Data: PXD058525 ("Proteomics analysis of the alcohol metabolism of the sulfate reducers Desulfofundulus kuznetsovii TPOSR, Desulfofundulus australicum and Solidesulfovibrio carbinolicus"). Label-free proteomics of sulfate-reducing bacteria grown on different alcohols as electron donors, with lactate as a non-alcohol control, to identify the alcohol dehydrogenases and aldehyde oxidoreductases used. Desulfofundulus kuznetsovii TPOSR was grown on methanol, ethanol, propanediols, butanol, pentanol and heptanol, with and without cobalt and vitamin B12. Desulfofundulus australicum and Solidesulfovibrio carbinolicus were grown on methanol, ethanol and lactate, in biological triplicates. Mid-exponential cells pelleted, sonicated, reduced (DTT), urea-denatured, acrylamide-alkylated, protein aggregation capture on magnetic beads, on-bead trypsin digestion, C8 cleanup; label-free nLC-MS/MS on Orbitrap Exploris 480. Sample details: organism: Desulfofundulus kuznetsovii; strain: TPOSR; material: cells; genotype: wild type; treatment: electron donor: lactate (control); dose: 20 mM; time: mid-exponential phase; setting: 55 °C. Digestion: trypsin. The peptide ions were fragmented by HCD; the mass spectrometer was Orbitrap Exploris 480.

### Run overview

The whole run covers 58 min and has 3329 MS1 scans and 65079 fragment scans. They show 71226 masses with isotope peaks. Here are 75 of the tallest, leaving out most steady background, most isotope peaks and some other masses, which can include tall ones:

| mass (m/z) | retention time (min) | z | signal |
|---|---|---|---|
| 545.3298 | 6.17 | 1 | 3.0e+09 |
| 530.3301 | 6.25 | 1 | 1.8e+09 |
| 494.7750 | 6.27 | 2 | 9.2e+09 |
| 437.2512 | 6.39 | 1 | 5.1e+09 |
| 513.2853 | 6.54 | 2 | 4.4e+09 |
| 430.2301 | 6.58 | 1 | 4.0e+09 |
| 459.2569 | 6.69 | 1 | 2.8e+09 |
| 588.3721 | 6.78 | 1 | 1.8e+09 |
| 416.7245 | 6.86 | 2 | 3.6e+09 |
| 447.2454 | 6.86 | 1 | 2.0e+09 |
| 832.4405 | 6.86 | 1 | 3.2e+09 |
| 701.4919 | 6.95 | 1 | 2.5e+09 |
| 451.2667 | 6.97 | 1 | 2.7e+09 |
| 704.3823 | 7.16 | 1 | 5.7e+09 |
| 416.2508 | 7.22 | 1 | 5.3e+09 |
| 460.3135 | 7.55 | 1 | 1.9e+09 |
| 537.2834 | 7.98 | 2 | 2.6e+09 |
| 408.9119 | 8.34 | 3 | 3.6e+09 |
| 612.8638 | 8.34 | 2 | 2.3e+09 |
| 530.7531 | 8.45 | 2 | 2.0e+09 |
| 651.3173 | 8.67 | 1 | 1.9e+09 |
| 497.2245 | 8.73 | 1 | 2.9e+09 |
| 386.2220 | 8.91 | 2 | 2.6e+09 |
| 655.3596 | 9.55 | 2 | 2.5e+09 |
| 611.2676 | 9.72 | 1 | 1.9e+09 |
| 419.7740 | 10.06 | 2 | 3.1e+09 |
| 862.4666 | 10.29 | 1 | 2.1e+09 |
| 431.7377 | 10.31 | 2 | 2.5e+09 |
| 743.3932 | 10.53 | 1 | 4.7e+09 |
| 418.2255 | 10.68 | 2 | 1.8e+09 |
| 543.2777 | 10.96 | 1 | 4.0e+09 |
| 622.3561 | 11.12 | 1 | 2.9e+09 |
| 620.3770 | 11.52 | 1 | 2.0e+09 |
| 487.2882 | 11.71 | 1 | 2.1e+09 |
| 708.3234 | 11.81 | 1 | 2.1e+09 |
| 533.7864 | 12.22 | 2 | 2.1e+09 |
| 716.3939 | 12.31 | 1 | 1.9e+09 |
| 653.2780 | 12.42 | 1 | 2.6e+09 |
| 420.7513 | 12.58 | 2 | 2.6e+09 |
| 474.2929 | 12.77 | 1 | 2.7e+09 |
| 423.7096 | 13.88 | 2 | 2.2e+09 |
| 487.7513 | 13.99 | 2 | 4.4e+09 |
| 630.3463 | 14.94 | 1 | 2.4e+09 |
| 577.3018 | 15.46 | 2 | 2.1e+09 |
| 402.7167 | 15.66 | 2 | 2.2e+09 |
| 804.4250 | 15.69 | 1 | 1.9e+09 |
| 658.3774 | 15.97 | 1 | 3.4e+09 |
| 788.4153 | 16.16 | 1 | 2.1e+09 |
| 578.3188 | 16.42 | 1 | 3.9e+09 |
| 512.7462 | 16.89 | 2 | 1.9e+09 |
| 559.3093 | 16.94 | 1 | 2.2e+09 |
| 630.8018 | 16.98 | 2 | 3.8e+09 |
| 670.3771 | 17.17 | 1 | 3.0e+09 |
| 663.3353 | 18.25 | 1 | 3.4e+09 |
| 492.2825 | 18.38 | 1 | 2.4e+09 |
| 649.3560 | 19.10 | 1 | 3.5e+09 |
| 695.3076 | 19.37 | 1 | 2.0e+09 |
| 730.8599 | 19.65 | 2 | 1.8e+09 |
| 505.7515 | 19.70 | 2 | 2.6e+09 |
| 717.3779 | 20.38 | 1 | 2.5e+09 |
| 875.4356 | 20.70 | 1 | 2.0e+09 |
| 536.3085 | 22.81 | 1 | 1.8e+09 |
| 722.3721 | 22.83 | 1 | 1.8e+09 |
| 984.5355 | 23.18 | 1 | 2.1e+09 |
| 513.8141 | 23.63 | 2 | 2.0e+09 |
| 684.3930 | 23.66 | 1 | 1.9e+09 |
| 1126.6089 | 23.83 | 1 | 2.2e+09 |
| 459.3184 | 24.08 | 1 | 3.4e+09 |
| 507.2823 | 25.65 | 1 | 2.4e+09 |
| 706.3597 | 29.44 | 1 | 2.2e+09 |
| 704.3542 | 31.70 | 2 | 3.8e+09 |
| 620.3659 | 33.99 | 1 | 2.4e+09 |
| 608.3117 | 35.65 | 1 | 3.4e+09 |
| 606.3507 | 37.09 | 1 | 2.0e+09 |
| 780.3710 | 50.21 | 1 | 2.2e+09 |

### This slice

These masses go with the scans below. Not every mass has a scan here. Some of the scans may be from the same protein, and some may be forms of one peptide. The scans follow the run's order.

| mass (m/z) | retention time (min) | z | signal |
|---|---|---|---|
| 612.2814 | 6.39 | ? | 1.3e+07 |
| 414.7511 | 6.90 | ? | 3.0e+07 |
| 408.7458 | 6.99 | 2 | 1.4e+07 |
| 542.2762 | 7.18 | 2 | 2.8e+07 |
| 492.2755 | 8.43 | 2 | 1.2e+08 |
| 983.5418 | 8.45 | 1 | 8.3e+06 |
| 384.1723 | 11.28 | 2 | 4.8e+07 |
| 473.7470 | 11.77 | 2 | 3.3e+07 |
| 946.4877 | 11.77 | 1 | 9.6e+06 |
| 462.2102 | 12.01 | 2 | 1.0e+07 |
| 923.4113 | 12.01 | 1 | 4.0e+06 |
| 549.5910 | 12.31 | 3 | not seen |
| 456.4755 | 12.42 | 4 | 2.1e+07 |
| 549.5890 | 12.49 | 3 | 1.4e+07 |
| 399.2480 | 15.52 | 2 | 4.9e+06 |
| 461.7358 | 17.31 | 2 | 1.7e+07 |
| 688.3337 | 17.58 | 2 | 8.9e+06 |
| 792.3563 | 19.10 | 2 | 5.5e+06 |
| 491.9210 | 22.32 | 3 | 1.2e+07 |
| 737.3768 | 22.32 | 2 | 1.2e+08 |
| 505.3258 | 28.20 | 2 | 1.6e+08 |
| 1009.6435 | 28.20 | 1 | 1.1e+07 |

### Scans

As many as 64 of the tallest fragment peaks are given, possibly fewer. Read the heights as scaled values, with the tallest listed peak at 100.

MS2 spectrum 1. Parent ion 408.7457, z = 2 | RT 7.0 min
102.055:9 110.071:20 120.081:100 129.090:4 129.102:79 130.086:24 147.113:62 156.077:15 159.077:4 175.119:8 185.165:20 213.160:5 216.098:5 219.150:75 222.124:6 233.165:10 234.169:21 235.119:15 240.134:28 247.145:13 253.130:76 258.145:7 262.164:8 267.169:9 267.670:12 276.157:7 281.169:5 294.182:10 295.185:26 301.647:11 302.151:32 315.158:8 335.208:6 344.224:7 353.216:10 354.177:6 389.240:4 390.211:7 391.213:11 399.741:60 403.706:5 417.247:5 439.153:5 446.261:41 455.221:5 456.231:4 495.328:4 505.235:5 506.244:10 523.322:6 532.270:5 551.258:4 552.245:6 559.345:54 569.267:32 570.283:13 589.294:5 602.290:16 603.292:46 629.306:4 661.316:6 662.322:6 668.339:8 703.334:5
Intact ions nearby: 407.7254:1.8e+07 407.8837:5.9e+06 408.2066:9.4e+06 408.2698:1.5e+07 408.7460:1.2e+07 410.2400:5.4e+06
Proposed sequence: KELGIEK
Confidence: 80%
Other candidates: EKLGIEK (confidence 10%)
Assigned peaks (best match): 147.113 = y1, 276.157 = y2, 389.240 = y3, 446.261 = y4, 559.345 = y5, 258.145 = b2, 129.102 = y1-H2O, 130.086 = y1-NH3, 240.134 = b2-H2O, 353.216 = b3-H2O, 523.322 = b5-H2O, 262.164 = b5-H2O++, 399.741 = prec-H2O++, 102.055 = immonium E

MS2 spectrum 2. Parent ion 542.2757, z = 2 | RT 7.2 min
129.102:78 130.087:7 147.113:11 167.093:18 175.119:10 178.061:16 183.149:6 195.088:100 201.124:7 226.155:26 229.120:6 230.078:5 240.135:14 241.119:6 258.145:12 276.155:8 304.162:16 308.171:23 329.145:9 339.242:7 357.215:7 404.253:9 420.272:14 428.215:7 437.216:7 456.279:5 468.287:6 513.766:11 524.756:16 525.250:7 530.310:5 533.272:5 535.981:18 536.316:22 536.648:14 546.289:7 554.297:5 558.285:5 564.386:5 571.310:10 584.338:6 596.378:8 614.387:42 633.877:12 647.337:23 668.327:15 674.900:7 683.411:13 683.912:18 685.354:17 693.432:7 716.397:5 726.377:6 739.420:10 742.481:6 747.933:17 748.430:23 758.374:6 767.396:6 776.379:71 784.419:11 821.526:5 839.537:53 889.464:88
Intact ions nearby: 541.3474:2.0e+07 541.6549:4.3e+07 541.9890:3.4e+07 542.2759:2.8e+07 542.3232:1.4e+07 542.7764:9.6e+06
Proposed sequence: GHIETIEER
Confidence: 95%
Other candidates: GHIETLEER (confidence 5%)
Assigned peaks (best match): 175.119 = y1, 304.162 = y2, 546.289 = y4, 647.337 = y5, 776.379 = y6, 889.464 = y7, 513.766 = y8++, 195.088 = b2, 308.171 = b3, 437.216 = b4, 758.374 = y6-H2O, 167.093 = a2, 533.272 = prec-H2O++

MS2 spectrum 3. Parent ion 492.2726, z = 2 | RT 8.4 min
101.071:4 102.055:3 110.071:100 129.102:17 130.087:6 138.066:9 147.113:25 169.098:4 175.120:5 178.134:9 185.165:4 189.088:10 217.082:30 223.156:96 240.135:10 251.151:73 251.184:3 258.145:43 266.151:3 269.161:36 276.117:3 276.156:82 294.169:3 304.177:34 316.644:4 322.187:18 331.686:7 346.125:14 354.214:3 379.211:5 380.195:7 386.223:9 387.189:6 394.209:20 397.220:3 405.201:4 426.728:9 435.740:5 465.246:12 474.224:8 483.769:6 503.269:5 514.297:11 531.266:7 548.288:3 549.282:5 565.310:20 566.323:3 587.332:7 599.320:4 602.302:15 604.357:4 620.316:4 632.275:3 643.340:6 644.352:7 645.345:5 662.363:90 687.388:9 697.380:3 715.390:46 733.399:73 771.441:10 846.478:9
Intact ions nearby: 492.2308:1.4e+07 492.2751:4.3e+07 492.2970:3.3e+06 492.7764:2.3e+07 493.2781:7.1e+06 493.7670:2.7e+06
Proposed sequence: HIAPPAQHL
Confidence: 90%
Other candidates: n/a
Assigned peaks: 269.161 = y2, 397.220 = y3, 565.310 = y5, 662.363 = y6, 331.686 = y6++, 733.399 = y7, 846.478 = y8, 251.151 = b2, 322.187 = b3, 587.332 = b6, 294.169 = b6++, 715.390 = b7, 426.728 = b8++, 379.211 = y3-H2O, 380.195 = y3-NH3, 548.288 = y5-NH3, 304.177 = b3-H2O, 697.380 = b7-H2O, 223.156 = a2, 169.098 = AP internal, 266.151 = APP internal, 394.209 = PPAQ internal, 531.266 = PPAQH internal, 101.071 = immonium Q, 110.071 = immonium H

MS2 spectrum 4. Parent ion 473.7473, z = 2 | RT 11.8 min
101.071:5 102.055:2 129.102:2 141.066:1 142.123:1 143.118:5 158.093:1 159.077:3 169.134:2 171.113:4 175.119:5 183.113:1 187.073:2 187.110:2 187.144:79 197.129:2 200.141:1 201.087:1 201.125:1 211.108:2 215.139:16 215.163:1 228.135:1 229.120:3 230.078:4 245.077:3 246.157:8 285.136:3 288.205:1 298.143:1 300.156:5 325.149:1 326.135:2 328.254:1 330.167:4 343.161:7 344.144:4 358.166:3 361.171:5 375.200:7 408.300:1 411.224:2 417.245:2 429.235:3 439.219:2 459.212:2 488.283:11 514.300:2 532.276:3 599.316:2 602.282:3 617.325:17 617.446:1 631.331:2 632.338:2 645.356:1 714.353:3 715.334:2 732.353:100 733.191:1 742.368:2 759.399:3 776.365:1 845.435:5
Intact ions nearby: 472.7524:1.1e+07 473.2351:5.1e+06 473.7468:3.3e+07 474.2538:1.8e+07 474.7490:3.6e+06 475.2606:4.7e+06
Proposed sequence: TLDEIEAR
Confidence: 99%
Other candidates: n/a
Assigned peaks: 175.119 = y1, 246.157 = y2, 375.200 = y3, 488.283 = y4, 617.325 = y5, 732.353 = y6, 845.435 = y7, 215.139 = b2, 330.167 = b3, 459.212 = b4, 158.093 = y1-NH3, 599.316 = y5-H2O, 715.334 = y6-NH3, 197.129 = b2-H2O, 187.144 = a2, 201.087 = EA internal, 201.125 = LD-CO internal, 229.120 = LD internal, 245.077 = DE internal, 102.055 = immonium E

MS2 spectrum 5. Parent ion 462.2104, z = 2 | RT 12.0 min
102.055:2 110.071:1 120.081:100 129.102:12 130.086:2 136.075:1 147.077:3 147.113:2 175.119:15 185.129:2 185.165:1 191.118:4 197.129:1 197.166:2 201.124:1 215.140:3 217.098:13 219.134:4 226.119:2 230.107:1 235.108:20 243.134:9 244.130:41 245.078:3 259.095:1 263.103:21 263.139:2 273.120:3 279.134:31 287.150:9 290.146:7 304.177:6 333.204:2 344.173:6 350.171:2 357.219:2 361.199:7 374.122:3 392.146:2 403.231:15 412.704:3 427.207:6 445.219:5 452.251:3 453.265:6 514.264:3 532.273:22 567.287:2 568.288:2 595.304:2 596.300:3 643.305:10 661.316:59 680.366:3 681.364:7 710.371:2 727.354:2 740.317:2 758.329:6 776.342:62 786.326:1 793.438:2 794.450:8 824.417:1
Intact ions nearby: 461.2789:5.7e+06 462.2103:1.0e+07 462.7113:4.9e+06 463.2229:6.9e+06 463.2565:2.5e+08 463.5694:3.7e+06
Proposed sequence: FDEELDR
Confidence: 98%
Other candidates: n/a
Assigned peaks: 175.119 = y1, 290.146 = y2, 403.231 = y3, 532.273 = y4, 661.316 = y5, 776.342 = y6, 263.103 = b2, 392.146 = b3, 273.120 = y2-NH3, 514.264 = y4-H2O, 643.305 = y5-H2O, 758.329 = y6-H2O, 235.108 = a2, 215.140 = EL-CO internal, 243.134 = EL internal, 245.078 = DE internal, 259.095 = EE internal, 374.122 = DEE internal, 102.055 = immonium E, 120.081 = immonium F

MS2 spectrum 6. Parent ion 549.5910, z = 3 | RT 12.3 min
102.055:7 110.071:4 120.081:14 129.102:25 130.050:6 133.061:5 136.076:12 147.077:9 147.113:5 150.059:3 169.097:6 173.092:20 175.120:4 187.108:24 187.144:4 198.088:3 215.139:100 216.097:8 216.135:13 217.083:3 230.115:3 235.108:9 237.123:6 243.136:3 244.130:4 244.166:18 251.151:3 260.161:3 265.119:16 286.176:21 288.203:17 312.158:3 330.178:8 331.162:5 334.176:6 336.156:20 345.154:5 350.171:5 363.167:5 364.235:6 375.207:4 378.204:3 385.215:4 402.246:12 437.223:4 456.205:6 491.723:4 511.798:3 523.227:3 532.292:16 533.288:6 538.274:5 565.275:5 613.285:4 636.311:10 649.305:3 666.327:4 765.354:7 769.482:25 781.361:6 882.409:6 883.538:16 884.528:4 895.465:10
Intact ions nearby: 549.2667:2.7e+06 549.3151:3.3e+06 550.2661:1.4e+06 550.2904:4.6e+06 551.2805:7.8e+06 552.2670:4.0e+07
Proposed sequence: IAHDAGAETDQYMPK
Confidence: 99%
Other candidates: n/a
Assigned peaks: 147.113 = y1, 244.166 = y2, 375.207 = y3, 538.274 = y4, 666.327 = y5, 781.361 = y6, 882.409 = y7, 437.223 = b4, 565.275 = b6, 636.311 = b7, 765.354 = b8, 129.102 = y1-H2O, 649.305 = y5-NH3, 102.055 = immonium E, 110.071 = immonium H, 136.076 = immonium Y

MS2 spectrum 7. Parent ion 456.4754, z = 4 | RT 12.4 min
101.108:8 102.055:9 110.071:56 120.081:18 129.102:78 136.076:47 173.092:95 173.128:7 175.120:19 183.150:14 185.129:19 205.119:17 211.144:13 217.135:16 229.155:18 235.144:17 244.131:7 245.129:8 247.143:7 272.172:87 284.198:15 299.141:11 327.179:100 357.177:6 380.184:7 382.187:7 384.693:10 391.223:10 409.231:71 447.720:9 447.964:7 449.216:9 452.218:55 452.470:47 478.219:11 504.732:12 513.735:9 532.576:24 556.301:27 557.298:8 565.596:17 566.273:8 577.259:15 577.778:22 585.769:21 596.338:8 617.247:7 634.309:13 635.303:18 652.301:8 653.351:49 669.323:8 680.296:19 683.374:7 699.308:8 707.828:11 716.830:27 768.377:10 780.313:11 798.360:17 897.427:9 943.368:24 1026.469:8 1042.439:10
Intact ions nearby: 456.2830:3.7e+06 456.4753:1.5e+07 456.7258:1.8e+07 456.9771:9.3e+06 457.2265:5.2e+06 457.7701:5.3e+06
Proposed sequence: LASGGGIGSPEEEGYFPR
Confidence: 50%
Other candidates: n/a
Assigned peaks: 175.120 = y1, 272.172 = y2, 768.377 = y6, 384.693 = y6++, 897.427 = y7, 449.216 = y7++, 1026.469 = y8, 513.735 = y8++, 185.129 = b2, 556.301 = b7, 504.732 = y8-H2O++, 452.218 = prec-NH3++++, 102.055 = immonium E, 120.081 = immonium F, 136.076 = immonium Y, 452.470 = prec-NH3++++ isotope

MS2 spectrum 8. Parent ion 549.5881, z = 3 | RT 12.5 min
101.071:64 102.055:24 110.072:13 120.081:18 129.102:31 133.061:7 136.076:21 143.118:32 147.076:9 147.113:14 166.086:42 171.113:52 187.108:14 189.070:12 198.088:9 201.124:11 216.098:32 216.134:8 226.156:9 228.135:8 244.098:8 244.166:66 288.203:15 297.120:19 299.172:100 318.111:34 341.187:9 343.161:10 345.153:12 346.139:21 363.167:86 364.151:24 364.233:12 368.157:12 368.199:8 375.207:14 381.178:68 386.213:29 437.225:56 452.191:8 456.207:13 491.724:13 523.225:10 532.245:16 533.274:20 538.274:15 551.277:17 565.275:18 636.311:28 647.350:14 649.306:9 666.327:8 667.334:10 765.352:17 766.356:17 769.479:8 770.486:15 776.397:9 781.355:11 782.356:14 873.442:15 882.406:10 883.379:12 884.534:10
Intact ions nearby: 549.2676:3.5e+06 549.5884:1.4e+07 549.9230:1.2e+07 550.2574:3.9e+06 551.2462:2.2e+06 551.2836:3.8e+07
The same precursor as scan 6 and at about the same time. Recurring here: that scan's b8, y1, y2, y3, y4, y5, y6 and y7.
Proposed sequence: IAHDAGAETDQYMPK
Confidence: 99%
Other candidates: n/a
Assigned peaks: 147.113 = y1, 244.166 = y2, 375.207 = y3, 538.274 = y4, 666.327 = y5, 781.355 = y6, 882.406 = y7, 565.275 = b6, 636.311 = b7, 765.352 = b8, 129.102 = y1-H2O, 226.156 = y2-H2O, 649.306 = y5-NH3, 101.071 = immonium Q, 102.055 = immonium E, 110.072 = immonium H, 136.076 = immonium Y

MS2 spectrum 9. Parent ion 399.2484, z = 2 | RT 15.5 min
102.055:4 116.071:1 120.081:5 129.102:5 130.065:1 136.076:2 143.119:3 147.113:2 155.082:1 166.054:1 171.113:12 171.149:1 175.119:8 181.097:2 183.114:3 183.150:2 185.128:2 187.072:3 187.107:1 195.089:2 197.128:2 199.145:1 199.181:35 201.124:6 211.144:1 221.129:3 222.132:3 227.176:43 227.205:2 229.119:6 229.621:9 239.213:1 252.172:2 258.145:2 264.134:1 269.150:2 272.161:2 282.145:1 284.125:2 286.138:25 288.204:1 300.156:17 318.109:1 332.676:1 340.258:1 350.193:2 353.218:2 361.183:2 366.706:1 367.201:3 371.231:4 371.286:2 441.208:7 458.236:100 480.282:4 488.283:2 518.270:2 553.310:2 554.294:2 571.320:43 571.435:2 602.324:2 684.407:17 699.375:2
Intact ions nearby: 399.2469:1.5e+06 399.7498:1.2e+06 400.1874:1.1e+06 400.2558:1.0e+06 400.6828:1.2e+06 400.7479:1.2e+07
Proposed sequence: ILIPGER
Confidence: 75%
Other candidates: n/a
Assigned peaks: 175.119 = y1, 361.183 = y3, 458.236 = y4, 229.621 = y4++, 571.320 = y5, 684.407 = y6, 227.176 = b2, 340.258 = b3, 441.208 = y4-NH3, 553.310 = y5-H2O, 554.294 = y5-NH3, 199.181 = a2, 155.082 = PG internal, 183.150 = IP-CO internal, 187.072 = GE internal, 211.144 = IP internal, 284.125 = PGE internal, 102.055 = immonium E

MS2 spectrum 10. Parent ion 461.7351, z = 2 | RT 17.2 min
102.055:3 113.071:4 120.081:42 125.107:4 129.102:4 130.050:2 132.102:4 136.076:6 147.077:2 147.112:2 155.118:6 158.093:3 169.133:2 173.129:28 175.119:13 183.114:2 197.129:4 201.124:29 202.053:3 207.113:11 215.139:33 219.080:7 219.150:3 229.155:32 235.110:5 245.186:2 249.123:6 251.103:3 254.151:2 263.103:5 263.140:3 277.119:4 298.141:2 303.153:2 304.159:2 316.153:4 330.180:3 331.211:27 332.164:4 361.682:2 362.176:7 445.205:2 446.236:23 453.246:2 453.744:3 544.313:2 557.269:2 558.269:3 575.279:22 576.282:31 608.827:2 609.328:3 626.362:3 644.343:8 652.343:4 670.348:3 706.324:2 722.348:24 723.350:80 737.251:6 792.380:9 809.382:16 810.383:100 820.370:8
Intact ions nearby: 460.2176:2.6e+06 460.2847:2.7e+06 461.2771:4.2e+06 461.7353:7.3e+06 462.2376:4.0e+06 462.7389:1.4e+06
Proposed sequence: LSFEDGVR
Confidence: 99%
Other candidates: n/a
Assigned peaks: 175.119 = y1, 331.211 = y3, 446.236 = y4, 575.279 = y5, 722.348 = y6, 809.382 = y7, 201.124 = b2, 158.093 = y1-NH3, 557.269 = y5-H2O, 183.114 = b2-H2O, 330.180 = b3-H2O, 173.129 = a2, 102.055 = immonium E, 120.081 = immonium F

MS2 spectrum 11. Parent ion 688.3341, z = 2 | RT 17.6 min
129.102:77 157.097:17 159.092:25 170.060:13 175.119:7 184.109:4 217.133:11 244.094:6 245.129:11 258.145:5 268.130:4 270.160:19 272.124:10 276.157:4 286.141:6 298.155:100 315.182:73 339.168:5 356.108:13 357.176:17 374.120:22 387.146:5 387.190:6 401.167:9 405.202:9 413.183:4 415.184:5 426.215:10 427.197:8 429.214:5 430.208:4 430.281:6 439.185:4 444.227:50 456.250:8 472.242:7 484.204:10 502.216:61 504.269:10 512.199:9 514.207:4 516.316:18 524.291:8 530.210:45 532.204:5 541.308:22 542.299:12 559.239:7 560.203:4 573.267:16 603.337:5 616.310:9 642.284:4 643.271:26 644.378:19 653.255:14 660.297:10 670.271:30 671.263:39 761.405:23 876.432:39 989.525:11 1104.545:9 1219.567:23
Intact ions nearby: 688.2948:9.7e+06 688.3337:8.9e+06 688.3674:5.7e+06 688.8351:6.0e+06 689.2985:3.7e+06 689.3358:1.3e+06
Proposed sequence: GVDDLDGTVVEEK
Confidence: 99%
Other candidates: n/a
Assigned peaks: 276.157 = y2, 405.202 = y3, 504.269 = y4, 603.337 = y5, 761.405 = y7, 876.432 = y8, 989.525 = y9, 1104.545 = y10, 1219.567 = y11, 157.097 = b2, 272.124 = b3, 387.146 = b4, 258.145 = y2-H2O, 387.190 = y3-H2O, 430.208 = y8-NH3++, 129.102 = a2, 286.141 = LDG internal, 401.167 = DLDG internal

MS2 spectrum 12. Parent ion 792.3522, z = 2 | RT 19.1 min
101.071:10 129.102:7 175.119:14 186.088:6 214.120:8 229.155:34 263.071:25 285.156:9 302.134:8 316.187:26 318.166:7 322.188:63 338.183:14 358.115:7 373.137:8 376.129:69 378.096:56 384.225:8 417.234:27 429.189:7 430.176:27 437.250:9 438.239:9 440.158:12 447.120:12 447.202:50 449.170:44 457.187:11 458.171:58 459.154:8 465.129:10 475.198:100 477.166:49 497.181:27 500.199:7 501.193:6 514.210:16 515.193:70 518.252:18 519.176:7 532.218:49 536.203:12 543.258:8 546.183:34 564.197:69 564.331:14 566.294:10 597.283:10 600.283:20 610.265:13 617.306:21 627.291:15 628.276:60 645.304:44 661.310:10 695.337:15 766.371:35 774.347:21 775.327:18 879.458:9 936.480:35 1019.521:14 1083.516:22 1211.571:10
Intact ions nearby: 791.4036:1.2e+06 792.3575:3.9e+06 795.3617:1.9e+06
Proposed sequence: DEQQM(+15.99)GLAEEVYR
Confidence: 90%
Other candidates: n/a
Assigned peaks: 175.119 = y1, 338.183 = y2, 437.250 = y3, 566.294 = y4, 695.337 = y5, 766.371 = y6, 879.458 = y7, 936.480 = y8, 1083.516 = y9, 1211.571 = y10, 373.137 = b3, 501.193 = b4, 1019.521 = y9-CH4SO, 597.283 = y10-H2O++, 661.310 = y11-H2O++, 101.071 = immonium Q

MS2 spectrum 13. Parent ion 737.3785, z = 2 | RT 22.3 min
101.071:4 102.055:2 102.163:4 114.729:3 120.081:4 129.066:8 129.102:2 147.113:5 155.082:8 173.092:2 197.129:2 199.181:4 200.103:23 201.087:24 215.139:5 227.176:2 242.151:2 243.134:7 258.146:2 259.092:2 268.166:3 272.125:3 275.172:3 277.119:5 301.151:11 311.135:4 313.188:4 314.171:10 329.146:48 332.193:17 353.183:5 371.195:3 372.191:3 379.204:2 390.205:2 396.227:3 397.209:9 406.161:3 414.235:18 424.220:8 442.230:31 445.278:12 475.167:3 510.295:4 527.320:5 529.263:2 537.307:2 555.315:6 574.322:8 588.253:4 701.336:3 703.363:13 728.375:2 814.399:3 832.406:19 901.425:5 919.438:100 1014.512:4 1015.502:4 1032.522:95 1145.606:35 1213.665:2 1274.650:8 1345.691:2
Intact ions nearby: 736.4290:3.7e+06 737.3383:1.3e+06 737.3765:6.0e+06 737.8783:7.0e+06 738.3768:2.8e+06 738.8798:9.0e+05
Proposed sequence: GAAEIISGEELEQK
Confidence: 95%
Other candidates: n/a
Assigned peaks: 147.113 = y1, 275.172 = y2, 832.406 = y7, 919.438 = y8, 1032.522 = y9, 1145.606 = y10, 1274.650 = y11, 1345.691 = y12, 129.066 = b2, 200.103 = b3, 329.146 = b4, 442.230 = b5, 555.315 = b6, 129.102 = y1-H2O, 258.146 = y2-NH3, 814.399 = y7-H2O, 901.425 = y8-H2O, 1014.512 = y9-H2O, 1015.502 = y9-NH3, 311.135 = b4-H2O, 424.220 = b5-H2O, 537.307 = b6-H2O, 101.071 = a2, 301.151 = a4, 414.235 = a5, 527.320 = a6, 728.375 = prec-H2O++, 173.092 = AE-CO internal, 199.181 = II-CO internal, 201.087 = AE internal, 215.139 = EI-CO internal, 227.176 = II internal, 243.134 = EI internal, 259.092 = EE internal, 272.125 = AAE internal, 314.171 = AEI internal, 353.183 = LEQ-H2O internal, 371.195 = LEQ internal, 102.055 = immonium E

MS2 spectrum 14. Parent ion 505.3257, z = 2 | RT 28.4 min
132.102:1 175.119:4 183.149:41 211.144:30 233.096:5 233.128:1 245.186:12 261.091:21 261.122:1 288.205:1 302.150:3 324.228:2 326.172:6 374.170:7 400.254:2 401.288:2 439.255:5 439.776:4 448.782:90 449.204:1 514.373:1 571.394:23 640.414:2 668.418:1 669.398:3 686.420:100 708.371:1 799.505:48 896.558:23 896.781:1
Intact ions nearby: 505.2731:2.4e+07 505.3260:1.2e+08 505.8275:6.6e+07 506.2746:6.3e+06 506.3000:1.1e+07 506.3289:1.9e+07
Proposed sequence: PILDGLLIR
Confidence: 90%
Other candidates: IPLDGLLIR (confidence 10%)
Assigned peaks (best match): 175.119 = y1, 288.205 = y2, 401.288 = y3, 514.373 = y4, 571.394 = y5, 686.420 = y6, 799.505 = y7, 400.254 = y7++, 211.144 = b2, 324.228 = b3, 439.255 = b4, 669.398 = y6-NH3, 183.149 = a2

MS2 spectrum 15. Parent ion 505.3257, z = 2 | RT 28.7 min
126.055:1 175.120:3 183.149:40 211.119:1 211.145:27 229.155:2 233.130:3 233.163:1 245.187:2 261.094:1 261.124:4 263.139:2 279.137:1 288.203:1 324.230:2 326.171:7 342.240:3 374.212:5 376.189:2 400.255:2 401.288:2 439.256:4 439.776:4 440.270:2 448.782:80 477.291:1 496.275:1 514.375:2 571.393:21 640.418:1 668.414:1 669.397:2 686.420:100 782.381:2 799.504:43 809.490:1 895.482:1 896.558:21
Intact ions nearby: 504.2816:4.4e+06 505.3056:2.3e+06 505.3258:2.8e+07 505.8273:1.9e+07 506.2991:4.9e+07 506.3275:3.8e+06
Same precursor as scan 14 and at about the same time. Shared peaks include that scan's y1, y2, y3, y4, y5, y6, y7 and y7++.
Proposed sequence: PILDGLLIR
Confidence: 85%
Other candidates: IPLDGLLIR (confidence 15%)
Assigned peaks (best match): 175.120 = y1, 288.203 = y2, 401.288 = y3, 514.375 = y4, 571.393 = y5, 686.420 = y6, 799.504 = y7, 400.255 = y7++, 211.145 = b2, 324.230 = b3, 439.256 = b4, 496.275 = b5, 668.414 = y6-H2O, 669.397 = y6-NH3, 183.149 = a2

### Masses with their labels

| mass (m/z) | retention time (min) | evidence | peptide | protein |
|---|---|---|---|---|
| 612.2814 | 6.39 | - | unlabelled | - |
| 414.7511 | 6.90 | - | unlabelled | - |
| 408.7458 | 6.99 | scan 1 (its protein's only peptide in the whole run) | KELGIEK (uncertain) | ATP-dependent Lon protease (A0A1M6ARC1), if the peptide is right (rests on one peptide) |
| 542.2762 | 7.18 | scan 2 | GHIETIEER | mqnE |
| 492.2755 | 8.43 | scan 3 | HIAPPAQHL | 2Fe-2S iron-sulfur cluster binding domain-containing protein (A0A1M6L940) |
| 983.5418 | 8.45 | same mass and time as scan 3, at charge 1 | HIAPPAQHL | 2Fe-2S iron-sulfur cluster binding domain-containing protein (A0A1M6L940) |
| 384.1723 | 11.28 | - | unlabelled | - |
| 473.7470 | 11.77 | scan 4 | TLDEIEAR | mqnE |
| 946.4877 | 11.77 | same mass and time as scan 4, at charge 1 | TLDEIEAR | mqnE |
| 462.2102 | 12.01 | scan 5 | FDEELDR | 2Fe-2S iron-sulfur cluster binding domain-containing protein (A0A1M6L940) |
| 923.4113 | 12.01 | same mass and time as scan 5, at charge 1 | FDEELDR | 2Fe-2S iron-sulfur cluster binding domain-containing protein (A0A1M6L940) |
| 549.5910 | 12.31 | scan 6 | IAHDAGAETDQYMPK | mqnE |
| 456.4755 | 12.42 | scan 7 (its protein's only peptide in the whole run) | LASGGGIGSPEEEGYFPR (only a guess) | grdB, if the peptide is right (rests on one peptide) |
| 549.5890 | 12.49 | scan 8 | IAHDAGAETDQYMPK | mqnE |
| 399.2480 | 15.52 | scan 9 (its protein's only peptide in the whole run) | ILIPGER (uncertain) | Malate/lactate/ureidoglycolate dehydrogenase, LDH2 family (A0A1M6CWV7), if the peptide is right (rests on one peptide) |
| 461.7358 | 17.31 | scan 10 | LSFEDGVR | mqnE |
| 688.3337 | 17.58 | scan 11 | GVDDLDGTVVEEK | mqnE |
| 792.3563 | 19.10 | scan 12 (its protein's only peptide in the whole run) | DEQQM(+15.99)GLAEEVYR | proS (rests on one peptide) |
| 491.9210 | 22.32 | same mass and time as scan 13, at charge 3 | GAAEIISGEELEQK | tyrS |
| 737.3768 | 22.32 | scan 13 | GAAEIISGEELEQK | tyrS |
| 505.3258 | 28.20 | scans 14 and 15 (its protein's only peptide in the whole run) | PILDGLLIR | Carbonate dehydratase (A0A4P6HMV4) (rests on one peptide) |
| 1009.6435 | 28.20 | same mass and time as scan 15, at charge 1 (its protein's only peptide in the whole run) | PILDGLLIR | Carbonate dehydratase (A0A4P6HMV4) (rests on one peptide) |

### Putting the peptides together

- Scans 2, 4, 6, 8, 10 and 11: 5 peptides of Aminodeoxyfutalosine synthase (mqnE, A0A1M6J679, Desulfofundulus thermosubterraneus). These scans cover residues 23-30, 92-99, 223-231 and 312-339 of its 368 residues.
- Scans 3 and 5: 2 peptides of 2Fe-2S iron-sulfur cluster binding domain-containing protein (SAMN02745219_03088, A0A1M6L940, Desulfofundulus thermosubterraneus). These scans cover residues 181-189 and 201-207 of its 227 residues.